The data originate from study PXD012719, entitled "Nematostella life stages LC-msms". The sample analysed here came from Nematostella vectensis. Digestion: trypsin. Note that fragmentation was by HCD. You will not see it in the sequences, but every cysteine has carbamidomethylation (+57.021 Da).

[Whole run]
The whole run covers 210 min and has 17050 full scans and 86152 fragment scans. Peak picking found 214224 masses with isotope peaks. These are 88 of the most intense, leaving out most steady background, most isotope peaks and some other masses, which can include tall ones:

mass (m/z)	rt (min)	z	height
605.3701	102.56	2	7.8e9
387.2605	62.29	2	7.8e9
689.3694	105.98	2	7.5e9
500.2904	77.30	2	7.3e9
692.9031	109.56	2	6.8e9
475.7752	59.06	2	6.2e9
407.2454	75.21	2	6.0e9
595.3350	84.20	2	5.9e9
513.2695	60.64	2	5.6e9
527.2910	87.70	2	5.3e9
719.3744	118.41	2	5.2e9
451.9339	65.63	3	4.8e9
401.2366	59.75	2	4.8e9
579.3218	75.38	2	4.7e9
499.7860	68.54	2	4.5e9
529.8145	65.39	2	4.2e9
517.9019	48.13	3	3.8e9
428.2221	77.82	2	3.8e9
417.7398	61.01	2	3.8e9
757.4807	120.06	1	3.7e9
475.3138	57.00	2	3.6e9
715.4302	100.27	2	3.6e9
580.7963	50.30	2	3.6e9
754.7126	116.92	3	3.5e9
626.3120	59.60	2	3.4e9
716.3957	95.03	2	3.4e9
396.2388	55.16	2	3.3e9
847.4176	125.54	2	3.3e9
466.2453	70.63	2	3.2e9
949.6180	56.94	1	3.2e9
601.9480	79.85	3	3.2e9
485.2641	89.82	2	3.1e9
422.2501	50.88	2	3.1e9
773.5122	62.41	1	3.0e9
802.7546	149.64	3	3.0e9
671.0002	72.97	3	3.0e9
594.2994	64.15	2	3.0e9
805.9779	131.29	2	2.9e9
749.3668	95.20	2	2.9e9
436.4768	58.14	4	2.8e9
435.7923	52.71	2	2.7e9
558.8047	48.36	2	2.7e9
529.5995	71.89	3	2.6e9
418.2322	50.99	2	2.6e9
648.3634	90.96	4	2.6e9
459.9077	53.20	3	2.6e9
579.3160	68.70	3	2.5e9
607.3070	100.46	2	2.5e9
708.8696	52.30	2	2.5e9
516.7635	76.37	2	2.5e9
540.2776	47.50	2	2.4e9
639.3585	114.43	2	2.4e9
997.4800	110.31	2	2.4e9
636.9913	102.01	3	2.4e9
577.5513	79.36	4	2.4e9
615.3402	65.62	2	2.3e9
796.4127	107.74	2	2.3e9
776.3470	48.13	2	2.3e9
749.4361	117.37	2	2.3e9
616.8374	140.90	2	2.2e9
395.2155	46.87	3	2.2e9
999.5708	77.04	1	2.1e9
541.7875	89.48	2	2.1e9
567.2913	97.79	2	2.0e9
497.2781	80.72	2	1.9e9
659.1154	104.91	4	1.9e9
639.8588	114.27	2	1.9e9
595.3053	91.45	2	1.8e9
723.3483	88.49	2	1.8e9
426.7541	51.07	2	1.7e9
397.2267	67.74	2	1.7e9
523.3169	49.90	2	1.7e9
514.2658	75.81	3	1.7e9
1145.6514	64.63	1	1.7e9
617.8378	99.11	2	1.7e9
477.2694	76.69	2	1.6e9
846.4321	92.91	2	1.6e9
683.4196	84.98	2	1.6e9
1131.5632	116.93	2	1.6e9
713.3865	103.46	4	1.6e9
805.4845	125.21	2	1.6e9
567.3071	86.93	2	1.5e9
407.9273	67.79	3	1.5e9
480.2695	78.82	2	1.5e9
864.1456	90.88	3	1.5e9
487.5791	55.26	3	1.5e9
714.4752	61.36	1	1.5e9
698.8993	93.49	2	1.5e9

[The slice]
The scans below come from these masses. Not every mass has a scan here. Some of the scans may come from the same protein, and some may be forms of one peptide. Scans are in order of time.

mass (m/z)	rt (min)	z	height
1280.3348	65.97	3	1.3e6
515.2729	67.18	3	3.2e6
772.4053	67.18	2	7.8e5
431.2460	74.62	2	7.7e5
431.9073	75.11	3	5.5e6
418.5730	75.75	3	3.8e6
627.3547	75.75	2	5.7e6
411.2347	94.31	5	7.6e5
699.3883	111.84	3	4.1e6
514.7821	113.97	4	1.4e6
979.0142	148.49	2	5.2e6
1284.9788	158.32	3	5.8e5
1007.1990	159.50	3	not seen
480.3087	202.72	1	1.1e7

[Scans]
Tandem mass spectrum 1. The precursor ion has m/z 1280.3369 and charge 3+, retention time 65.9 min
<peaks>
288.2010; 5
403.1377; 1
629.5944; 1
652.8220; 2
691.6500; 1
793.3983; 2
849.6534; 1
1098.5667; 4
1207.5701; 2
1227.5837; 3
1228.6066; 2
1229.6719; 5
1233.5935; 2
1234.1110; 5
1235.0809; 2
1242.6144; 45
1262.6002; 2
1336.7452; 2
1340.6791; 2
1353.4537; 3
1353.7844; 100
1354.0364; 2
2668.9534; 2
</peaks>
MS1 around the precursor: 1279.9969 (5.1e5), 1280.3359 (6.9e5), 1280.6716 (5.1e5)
Marked peaks: none made
Call: not identified

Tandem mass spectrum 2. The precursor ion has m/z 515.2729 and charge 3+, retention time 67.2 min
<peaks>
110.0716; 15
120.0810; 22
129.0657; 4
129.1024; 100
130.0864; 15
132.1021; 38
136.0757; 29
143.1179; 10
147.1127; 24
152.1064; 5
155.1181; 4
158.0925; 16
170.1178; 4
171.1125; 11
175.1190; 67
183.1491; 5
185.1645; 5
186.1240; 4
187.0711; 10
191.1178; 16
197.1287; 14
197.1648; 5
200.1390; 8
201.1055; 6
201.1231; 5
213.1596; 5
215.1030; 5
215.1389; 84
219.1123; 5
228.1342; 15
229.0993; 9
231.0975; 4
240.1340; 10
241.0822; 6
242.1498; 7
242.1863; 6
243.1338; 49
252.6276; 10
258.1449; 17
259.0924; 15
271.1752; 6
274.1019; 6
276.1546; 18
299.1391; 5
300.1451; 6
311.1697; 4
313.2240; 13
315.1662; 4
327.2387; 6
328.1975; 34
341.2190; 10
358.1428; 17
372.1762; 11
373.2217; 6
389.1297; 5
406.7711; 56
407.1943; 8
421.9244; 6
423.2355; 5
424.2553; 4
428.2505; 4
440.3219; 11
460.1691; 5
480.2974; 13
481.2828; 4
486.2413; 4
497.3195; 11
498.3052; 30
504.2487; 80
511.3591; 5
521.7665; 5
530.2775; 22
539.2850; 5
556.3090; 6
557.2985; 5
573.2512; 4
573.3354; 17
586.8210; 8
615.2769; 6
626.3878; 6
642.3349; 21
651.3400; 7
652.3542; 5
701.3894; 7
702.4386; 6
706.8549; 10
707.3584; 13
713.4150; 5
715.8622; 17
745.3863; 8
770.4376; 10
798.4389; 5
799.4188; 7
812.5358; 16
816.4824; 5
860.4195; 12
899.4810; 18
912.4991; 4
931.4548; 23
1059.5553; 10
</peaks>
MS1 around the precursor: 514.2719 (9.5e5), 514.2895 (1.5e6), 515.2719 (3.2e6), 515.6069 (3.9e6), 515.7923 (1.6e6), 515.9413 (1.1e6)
Marked peaks: 147.1127 is y1, 276.1546 is y2, 407.1943 is y3, 504.2487 is y4, 252.6276 is y4^2, 745.3863 is y6, 860.4195 is y7, 931.4548 is y8, 1059.5553 is y9, 530.2775 is y9^2, 586.8210 is y10^2, 651.3400 is y11^2, 715.8622 is y12^2, 243.1338 is b2, 372.1762 is b3, 799.4188 is b7, 912.4991 is b8, 129.1024 is y1-18, 130.0864 is y1-17, 258.1449 is y2-18, 486.2413 is y4-18, 615.2769 is y5-17, 521.7665 is y9-17^2, 642.3349 is y11-18^2, 706.8549 is y12-18^2, 215.1389 is a2, 313.2240 is internal IKA, 315.1662 is internal KAD, 358.1428 is internal PME, 428.2505 is internal IKAD, 707.3584 is y12-18^2 isotope
Call: LEEIKADLQPMEK
Certainty: 99%
Source protein: Calcium uniporter protein (NEMVEDRAFT_v1g227549, A7SWC7)

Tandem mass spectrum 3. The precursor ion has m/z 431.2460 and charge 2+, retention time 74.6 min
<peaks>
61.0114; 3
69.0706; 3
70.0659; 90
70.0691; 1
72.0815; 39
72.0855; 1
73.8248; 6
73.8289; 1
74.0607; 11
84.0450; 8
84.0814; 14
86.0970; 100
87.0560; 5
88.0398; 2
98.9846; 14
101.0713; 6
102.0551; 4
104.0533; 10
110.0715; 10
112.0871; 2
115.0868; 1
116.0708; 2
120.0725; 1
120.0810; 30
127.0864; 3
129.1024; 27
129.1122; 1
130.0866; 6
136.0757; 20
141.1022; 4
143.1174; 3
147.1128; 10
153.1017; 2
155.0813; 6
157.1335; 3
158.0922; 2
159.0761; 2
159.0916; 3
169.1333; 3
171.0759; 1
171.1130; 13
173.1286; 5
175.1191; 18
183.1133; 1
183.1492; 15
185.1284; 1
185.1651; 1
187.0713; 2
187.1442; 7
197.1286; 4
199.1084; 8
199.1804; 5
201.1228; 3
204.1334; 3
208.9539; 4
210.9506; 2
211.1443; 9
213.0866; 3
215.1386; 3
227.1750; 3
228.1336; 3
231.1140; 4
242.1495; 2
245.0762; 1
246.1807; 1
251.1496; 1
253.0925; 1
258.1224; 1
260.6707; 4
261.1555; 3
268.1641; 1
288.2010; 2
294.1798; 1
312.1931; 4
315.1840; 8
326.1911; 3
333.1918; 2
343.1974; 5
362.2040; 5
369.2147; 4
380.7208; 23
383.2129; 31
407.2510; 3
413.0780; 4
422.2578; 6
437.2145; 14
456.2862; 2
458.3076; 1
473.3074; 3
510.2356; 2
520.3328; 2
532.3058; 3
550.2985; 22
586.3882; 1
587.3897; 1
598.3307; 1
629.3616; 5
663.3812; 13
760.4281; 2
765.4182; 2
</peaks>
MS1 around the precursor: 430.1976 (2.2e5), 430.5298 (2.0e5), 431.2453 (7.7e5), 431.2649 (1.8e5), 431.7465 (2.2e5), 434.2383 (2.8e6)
Marked peaks: 175.1191 is y1, 437.2145 is y3, 550.2985 is y4, 663.3812 is y5, 760.4281 is y6, 380.7208 is y6^2, 199.1084 is b2, 312.1931 is b3, 158.0922 is y1-17, 294.1798 is b3-18, 74.0607 is a1, 171.1130 is a2, 183.1492 is internal PL-28, 199.1804 is internal LL-28, 211.1443 is internal PL, 227.1750 is internal LL, 70.0659 is immonium P, 86.0970 is immonium L/I, 88.0398 is immonium D, 112.0871 is immonium R-17, 120.0810 is immonium F, 129.1122 is immonium R
Call: TPLLFDR
Certainty: 99%
Source protein: tRNA (cytosine(34)-C(5))-methyltransferase (NEMVEDRAFT_v1g20689, A7SAM8)

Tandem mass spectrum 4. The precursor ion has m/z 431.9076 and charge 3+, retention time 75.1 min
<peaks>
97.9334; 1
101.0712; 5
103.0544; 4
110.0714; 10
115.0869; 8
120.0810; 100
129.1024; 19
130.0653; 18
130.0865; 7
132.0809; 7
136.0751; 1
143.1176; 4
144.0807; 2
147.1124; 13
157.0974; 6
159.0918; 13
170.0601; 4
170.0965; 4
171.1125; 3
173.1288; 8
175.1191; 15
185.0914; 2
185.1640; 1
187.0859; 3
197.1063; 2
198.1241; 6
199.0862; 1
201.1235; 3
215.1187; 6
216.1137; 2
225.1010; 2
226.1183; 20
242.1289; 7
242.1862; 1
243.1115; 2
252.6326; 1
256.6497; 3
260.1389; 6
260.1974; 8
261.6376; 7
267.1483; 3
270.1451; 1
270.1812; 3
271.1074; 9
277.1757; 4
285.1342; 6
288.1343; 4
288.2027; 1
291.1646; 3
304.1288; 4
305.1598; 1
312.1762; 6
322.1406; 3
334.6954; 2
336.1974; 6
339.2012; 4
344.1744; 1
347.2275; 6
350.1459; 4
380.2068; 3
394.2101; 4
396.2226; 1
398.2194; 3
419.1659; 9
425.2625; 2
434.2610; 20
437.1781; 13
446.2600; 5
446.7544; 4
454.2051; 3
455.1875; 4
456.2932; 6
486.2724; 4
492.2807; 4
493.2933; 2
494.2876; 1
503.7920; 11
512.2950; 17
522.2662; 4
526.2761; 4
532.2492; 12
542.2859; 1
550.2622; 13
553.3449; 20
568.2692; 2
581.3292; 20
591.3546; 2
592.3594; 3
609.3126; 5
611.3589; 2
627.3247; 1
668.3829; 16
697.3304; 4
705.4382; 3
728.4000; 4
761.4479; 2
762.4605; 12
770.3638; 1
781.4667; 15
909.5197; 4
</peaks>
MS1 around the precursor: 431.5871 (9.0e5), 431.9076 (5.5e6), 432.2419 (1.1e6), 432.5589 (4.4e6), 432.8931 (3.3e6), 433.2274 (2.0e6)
Marked peaks: 175.1191 is y1, 312.1762 is y2, 425.2625 is y3, 512.2950 is y4, 256.6497 is y4^2, 611.3589 is y5, 668.3829 is y6, 334.6954 is y6^2, 781.4667 is y7, 909.5197 is y8, 503.7920 is y9^2, 336.1974 is y9^3, 288.1343 is b2, 494.2876 is y4-18, 446.2600 is y8-18^2, 446.7544 is y8-17^2, 260.1389 is a2, 270.1812 is internal LGV, 339.2012 is internal PQL, 396.2226 is internal PQLG, 101.0712 is immonium Q, 110.0714 is immonium H, 159.0918 is immonium W
Call: WTPQLGVSLHR
Certainty: 99%
Source protein: tRNA (cytosine(34)-C(5))-methyltransferase (NEMVEDRAFT_v1g20689, A7SAM8)
Further peaks fit a co-eluting peptide: ETHSIFFSSLK (3+, m/z 432.56): 147.1124 is y1, 260.1974 is y2, 347.2275 is y3, 434.2610 is y4, 455.1875 is b4, 568.2692 is b5, 581.3292 is y5, 728.4000 is y6

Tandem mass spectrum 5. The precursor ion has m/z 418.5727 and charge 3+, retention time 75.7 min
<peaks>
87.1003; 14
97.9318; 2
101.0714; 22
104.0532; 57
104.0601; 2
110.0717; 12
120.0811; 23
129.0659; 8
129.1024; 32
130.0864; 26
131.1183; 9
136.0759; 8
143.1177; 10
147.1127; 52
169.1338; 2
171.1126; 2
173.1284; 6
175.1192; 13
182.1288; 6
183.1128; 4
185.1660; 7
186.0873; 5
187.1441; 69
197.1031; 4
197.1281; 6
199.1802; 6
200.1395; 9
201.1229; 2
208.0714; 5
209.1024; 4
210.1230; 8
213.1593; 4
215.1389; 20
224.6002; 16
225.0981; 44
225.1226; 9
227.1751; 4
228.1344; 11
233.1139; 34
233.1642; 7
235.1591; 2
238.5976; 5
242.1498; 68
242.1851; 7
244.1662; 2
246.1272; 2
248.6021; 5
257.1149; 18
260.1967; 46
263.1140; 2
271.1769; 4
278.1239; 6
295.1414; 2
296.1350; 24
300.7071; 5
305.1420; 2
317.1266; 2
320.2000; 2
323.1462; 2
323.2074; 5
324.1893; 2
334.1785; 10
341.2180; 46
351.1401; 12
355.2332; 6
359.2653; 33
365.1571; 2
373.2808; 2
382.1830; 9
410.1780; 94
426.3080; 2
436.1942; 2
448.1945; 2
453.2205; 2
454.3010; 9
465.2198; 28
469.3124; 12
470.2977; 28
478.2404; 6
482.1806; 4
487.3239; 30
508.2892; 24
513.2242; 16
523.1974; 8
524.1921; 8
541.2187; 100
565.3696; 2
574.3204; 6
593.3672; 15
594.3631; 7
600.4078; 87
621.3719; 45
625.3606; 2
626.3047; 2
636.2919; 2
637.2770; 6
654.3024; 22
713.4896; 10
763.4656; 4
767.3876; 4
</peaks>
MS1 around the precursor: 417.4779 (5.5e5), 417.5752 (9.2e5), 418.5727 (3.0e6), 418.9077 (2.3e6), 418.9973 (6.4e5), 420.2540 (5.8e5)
Marked peaks: 147.1127 is y1, 260.1967 is y2, 359.2653 is y3, 487.3239 is y4, 244.1662 is y4^2, 600.4078 is y5, 300.7071 is y5^2, 713.4896 is y6, 225.0981 is b2, 296.1350 is b3, 410.1780 is b4, 541.2187 is b5, 654.3024 is b6, 767.3876 is b7, 129.1024 is y1-18, 130.0864 is y1-17, 242.1851 is y2-18, 469.3124 is y4-18, 470.2977 is y4-17, 278.1239 is b3-18, 524.1921 is b5-17, 636.2919 is b6-18, 637.2770 is b6-17, 197.1031 is a2, 382.1830 is a4, 513.2242 is a5, 626.3047 is a6, 185.1660 is internal VL-28, 186.0873 is internal AN, 199.1802 is internal LL-28, 200.1395 is internal QV-28, 209.1024 is internal HA, 213.1593 is internal VL, 227.1751 is internal LL, 228.1344 is internal QV, 242.1498 is internal LQ, 317.1266 is internal ANM, 323.1462 is internal HAN, 341.2180 is internal LQV, 355.2332 is internal LLQ, 454.3010 is internal LLQV, 101.0714 is immonium Q, 104.0532 is immonium M, 110.0717 is immonium H
Call: SHANMLLQVLK
Certainty: 99%
Source protein: tRNA (cytosine(34)-C(5))-methyltransferase (NEMVEDRAFT_v1g20689, A7SAM8)

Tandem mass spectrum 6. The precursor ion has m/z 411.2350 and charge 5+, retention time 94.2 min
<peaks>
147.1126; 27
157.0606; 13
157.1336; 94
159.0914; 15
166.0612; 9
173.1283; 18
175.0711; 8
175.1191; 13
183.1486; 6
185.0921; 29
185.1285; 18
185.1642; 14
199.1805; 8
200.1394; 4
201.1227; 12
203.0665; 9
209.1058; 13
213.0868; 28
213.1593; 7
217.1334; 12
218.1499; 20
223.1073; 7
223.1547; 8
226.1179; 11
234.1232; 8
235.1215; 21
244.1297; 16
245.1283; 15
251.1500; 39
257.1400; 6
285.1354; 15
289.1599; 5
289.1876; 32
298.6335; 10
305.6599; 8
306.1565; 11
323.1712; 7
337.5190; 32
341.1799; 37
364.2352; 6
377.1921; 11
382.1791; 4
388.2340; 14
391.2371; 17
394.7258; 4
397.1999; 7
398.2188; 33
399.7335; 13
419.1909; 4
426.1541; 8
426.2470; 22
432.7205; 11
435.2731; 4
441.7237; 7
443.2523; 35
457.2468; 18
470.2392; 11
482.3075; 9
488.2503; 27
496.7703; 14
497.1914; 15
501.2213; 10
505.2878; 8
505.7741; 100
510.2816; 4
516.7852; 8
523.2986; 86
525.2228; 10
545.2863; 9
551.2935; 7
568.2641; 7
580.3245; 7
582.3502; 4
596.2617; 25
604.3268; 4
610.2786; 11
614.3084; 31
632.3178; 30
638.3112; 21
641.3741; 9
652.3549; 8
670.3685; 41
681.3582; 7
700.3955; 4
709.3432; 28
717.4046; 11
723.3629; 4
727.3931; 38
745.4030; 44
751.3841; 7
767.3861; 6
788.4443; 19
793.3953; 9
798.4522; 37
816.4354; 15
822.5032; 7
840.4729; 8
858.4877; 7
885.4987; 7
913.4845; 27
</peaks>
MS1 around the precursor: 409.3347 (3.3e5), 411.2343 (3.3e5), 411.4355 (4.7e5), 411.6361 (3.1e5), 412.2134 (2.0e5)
Marked peaks: 147.1126 is y1, 218.1499 is y2, 289.1876 is y3, 426.2470 is y4, 523.2986 is y5, 670.3685 is y6, 798.4522 is y7, 399.7335 is y7^2, 913.4845 is y8, 457.2468 is y8^2, 505.7741 is y9^2, 337.5190 is y9^3, 185.1285 is b2, 435.2731 is b4, 816.4354 is b7, 200.1394 is y2-18, 201.1227 is y2-17, 496.7703 is y9-18^2, 727.3931 is y13-17^2, 157.1336 is a2, 788.4443 is a7, 306.1565 is internal PHA, 341.1799 is internal PDK, 364.2352 is internal ILH, 377.1921 is internal PHAA, 382.1791 is internal FFS, 398.2188 is internal LHF, 488.2503 is internal PDKF, 510.2816 is internal KFPH, 545.2863 is internal LHFF
Call: AILHFFSIIPDKFPHAAK
Certainty: 75%

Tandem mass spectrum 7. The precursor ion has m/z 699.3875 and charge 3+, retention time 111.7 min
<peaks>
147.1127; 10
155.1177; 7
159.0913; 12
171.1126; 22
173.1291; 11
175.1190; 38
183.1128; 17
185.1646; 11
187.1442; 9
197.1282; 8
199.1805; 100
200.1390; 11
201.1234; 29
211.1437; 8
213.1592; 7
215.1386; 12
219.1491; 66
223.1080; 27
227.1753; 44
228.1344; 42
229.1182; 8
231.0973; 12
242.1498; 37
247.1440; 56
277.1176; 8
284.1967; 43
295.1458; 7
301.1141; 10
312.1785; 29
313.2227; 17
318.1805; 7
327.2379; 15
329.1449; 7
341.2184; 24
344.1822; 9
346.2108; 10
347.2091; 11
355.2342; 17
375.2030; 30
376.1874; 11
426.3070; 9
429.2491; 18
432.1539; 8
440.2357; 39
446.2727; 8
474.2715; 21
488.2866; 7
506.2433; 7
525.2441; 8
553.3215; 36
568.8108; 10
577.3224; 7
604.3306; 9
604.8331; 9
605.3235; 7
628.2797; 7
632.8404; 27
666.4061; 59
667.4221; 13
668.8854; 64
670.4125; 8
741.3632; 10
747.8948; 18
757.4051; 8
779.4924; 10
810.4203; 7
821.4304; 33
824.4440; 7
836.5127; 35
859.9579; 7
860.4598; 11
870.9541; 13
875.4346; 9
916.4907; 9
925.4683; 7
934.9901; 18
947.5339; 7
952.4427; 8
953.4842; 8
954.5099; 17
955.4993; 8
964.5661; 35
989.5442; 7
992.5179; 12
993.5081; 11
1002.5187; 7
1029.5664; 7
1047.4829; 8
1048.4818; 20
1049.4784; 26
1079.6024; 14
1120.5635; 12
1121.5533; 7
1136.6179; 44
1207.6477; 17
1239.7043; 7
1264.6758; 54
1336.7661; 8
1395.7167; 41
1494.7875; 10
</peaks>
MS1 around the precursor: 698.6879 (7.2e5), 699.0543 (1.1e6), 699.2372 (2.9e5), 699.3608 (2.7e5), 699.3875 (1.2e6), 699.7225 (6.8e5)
Marked peaks: 147.1127 is y1, 429.2491 is y4, 670.4125 is y6, 916.4907 is y8, 1029.5664 is y9, 1239.7043 is y11, 1336.7661 is y12, 668.8854 is y12^2, 329.1449 is b3, 953.4842 is b9, 628.2797 is b6-18, 741.3632 is b7-18
Call: QEAVSMIPPLLMDIKPGQK as its M+1 isotope
Certainty: 40%
Source protein: tRNA (cytosine(34)-C(5))-methyltransferase (NEMVEDRAFT_v1g20689, A7SAM8), if the peptide is right

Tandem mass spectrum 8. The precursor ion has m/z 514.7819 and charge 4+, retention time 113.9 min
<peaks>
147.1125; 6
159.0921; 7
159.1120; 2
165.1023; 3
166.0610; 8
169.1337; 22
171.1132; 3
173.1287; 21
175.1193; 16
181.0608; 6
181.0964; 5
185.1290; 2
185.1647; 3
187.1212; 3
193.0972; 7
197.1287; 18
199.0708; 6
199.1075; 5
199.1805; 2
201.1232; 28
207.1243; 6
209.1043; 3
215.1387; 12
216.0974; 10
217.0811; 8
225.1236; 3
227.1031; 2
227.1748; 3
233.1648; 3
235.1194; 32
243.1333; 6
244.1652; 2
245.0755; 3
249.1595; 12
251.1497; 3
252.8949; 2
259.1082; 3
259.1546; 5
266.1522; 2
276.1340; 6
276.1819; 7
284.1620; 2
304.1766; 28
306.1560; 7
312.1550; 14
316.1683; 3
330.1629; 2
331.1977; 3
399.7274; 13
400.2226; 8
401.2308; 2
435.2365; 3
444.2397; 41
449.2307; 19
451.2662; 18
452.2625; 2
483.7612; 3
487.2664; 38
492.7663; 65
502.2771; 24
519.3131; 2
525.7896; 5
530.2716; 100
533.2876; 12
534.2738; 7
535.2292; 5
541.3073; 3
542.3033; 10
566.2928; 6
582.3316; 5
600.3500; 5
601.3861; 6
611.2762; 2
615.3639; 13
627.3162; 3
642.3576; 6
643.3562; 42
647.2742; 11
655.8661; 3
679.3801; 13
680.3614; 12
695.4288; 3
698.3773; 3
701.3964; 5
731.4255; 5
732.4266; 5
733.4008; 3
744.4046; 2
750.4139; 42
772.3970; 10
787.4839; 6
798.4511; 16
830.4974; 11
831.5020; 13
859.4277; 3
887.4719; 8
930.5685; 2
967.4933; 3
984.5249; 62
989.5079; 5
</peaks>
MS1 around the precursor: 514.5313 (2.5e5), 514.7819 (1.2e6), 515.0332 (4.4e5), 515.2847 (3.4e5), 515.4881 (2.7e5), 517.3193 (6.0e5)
Marked peaks: 175.1193 is y1, 451.2662 is y3, 566.2928 is y4, 679.3801 is y5, 750.4139 is y6, 887.4719 is y7, 444.2397 is y7^2, 984.5249 is y8, 492.7663 is y8^2, 542.3033 is y9^2, 642.3576 is y11^2, 304.1766 is b2, 401.2308 is b3, 530.2716 is b4, 643.3562 is b5, 772.3970 is b6, 859.4277 is b7, 435.2365 is y7-18^2, 967.4933 is y8-17, 483.7612 is y8-18^2, 680.3614 is b12-17^2, 276.1819 is a2, 502.2771 is a4, 615.3639 is a5, 744.4046 is a6, 169.1337 is internal VP-28, 173.1287 is internal SL-28, 185.1290 is internal AL, 197.1287 is internal VP, 199.0708 is internal ES-18, 199.1075 is internal PE-28, 201.1232 is internal SL, 207.1243 is internal PH-28, 209.1043 is internal HA, 215.1387 is internal EL-28, 217.0811 is internal ES, 225.1236 is internal EL-18, 227.1031 is internal PE, 235.1194 is internal PH, 243.1333 is internal EL, 306.1560 is internal PHA, 312.1550 is internal LES-18, 330.1629 is internal LES
Call: RFPELESLVPHALDYIR as its M+1 isotope
Certainty: 99%
Source protein: U4/U6 small nuclear ribonucleoprotein Prp31 (NEMVEDRAFT_v1g193135, A7SSP9)

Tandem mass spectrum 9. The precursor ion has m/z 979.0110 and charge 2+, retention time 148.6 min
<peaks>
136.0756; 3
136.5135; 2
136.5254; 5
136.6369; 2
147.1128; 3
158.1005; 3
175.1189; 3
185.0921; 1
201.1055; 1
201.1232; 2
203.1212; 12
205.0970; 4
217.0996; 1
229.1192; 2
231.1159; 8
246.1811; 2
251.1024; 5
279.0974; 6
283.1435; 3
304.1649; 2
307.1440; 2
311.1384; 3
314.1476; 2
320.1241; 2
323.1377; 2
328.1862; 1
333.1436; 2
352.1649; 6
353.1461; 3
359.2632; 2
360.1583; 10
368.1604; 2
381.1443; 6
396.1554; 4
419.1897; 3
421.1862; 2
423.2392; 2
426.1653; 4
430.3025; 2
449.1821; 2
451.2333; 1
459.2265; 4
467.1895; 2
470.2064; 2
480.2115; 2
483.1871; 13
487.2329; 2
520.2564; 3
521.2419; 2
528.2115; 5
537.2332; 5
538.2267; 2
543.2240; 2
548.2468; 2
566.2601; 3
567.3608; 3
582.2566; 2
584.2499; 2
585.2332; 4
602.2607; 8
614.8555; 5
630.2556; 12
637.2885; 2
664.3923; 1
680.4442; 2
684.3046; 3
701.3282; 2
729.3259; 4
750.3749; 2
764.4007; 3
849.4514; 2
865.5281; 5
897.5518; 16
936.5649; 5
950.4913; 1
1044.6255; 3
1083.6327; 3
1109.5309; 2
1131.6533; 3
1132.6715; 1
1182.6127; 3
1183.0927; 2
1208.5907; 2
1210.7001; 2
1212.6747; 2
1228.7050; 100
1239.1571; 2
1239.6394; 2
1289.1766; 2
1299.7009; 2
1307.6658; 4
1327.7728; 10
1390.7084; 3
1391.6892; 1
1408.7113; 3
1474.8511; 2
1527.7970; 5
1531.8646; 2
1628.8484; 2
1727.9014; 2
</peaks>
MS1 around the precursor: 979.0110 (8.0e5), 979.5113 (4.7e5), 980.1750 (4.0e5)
Marked peaks: 175.1189 is y1, 897.5518 is y8, 1044.6255 is y9, 1131.6533 is y10, 1228.7050 is y11, 614.8555 is y11^2, 1327.7728 is y12, 664.3923 is y12^2, 1474.8511 is y13, 1531.8646 is y14, 279.0974 is b2, 426.1653 is b3, 483.1871 is b4, 630.2556 is b5, 729.3259 is b6, 1210.7001 is y11-18, 251.1024 is a2, 602.2607 is a5, 701.3282 is a6, 185.0921 is internal PS, 205.0970 is internal FG, 283.1435 is internal YF-28, 304.1649 is internal GFV, 311.1384 is internal YF, 352.1649 is internal FGF, 368.1604 is internal YFG, 419.1897 is internal SFPS, 451.2333 is internal FGFV, 136.0756 is immonium Y
Call: DYFGFVPSFPSAQLLIR
Certainty: 99%
Source protein: tRNA (cytosine(34)-C(5))-methyltransferase (NEMVEDRAFT_v1g20689, A7SAM8)

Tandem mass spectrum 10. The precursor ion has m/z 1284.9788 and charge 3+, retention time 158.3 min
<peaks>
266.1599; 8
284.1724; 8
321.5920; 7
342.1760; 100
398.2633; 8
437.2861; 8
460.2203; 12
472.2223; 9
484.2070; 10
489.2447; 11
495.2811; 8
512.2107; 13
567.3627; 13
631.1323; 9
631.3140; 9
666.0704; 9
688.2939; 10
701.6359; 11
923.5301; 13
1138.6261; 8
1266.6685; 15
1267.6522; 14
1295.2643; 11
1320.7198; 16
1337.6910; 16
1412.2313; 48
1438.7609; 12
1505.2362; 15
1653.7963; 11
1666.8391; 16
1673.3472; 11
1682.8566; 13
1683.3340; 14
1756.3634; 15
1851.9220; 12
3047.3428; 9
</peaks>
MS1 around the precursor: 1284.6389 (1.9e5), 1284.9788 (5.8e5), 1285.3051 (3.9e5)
Marked peaks: 284.1724 is y2, 567.3627 is y5, 923.5301 is y8, 1266.6685 is y11, 1337.6910 is y12, 1438.7609 is y13, 1851.9220 is y17, 1412.2313 is y25^2, 1505.2362 is y27^2, 1653.7963 is y30^2, 342.1760 is b3, 489.2447 is b4, 266.1599 is y2-18, 1673.3472 is y31-18^2, 472.2223 is b4-17, 484.2070 is internal PAEAD
Call: NQVFGPAEADPEYQLIVEAN[Deamidated]NLTAEVDNEIGIIHK as its M+1 isotope
Certainty: 40%
Alternative assignments: NQVFGPAEADPEYQLIVEANN[Deamidated]LTAEVDNEIGIIHK as its M+1 isotope, probability 40%
Source protein: U4/U6 small nuclear ribonucleoprotein Prp31 (NEMVEDRAFT_v1g193135, A7SSP9), if the peptide is right

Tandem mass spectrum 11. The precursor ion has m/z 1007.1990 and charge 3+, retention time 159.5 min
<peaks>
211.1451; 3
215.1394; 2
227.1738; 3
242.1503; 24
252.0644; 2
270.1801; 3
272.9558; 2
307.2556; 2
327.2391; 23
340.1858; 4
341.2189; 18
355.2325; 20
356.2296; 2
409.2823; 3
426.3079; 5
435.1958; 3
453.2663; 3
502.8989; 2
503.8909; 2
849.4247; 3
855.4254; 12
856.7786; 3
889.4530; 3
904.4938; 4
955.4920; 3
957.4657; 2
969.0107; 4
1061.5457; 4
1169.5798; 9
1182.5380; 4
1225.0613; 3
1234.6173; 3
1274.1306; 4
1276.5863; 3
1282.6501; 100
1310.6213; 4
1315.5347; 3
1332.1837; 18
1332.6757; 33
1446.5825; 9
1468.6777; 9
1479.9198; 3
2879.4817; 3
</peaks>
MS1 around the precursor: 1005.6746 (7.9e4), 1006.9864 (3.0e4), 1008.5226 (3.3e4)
Marked peaks: 1061.5457 is y17^2, 1169.5798 is y19^2, 1282.6501 is y21^2, 1332.1837 is y22^2, 242.1503 is b3, 355.2325 is b4, 1274.1306 is y21-17^2, 327.2391 is a4, 211.1451 is internal LP, 215.1394 is internal IT, 270.1801 is internal GIV, 340.1858 is internal ELP, 1332.6757 is y22^2 isotope
Call: ALGIVPESEWEQFITALRQELPSTFR as its M+2 isotope
Certainty: 60%
Source protein: tRNA (cytosine(34)-C(5))-methyltransferase (NEMVEDRAFT_v1g20689, A7SAM8), if the peptide is right

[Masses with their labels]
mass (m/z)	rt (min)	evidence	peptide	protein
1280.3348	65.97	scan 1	not assigned	-
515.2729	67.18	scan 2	LEEIKADLQPMEK	Calcium uniporter protein (A7SWC7)
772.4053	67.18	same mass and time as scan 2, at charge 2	LEEIKADLQPMEK	Calcium uniporter protein (A7SWC7)
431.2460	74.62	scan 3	TPLLFDR	tRNA (cytosine(34)-C(5))-methyltransferase (A7SAM8)
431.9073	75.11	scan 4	WTPQLGVSLHR	tRNA (cytosine(34)-C(5))-methyltransferase (A7SAM8)
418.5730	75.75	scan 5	SHANMLLQVLK	tRNA (cytosine(34)-C(5))-methyltransferase (A7SAM8)
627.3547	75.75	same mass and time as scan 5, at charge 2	SHANMLLQVLK	tRNA (cytosine(34)-C(5))-methyltransferase (A7SAM8)
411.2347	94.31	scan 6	AILHFFSIIPDKFPHAAK (uncertain)	-
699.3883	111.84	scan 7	QEAVSMIPPLLMDIKPGQK as its M+1 isotope (only a guess)	tRNA (cytosine(34)-C(5))-methyltransferase (A7SAM8), if the peptide is right
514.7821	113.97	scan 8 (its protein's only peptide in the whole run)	RFPELESLVPHALDYIR as its M+1 isotope	U4/U6 small nuclear ribonucleoprotein Prp31 (A7SSP9) (rests on one peptide)
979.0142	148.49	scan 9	DYFGFVPSFPSAQLLIR	tRNA (cytosine(34)-C(5))-methyltransferase (A7SAM8)
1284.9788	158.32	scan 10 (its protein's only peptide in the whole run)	NQVFGPAEADPEYQLIVEAN[Deamidated]NLTAEVDNEIGIIHK as its M+1 isotope (only a guess)	U4/U6 small nuclear ribonucleoprotein Prp31 (A7SSP9), if the peptide is right (rests on one peptide)
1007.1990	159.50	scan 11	ALGIVPESEWEQFITALRQELPSTFR as its M+2 isotope (uncertain)	tRNA (cytosine(34)-C(5))-methyltransferase (A7SAM8), if the peptide is right
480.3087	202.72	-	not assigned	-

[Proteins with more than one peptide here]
- Scans 3, 4, 5 and 9: 4 peptides of tRNA (cytosine(34)-C(5))-methyltransferase (NEMVEDRAFT_v1g20689, A7SAM8). These scans cover residues 45-55, 220-226, 249-259 and 495-511 of its 668 residues. Scans 7 and 11 may belong here too.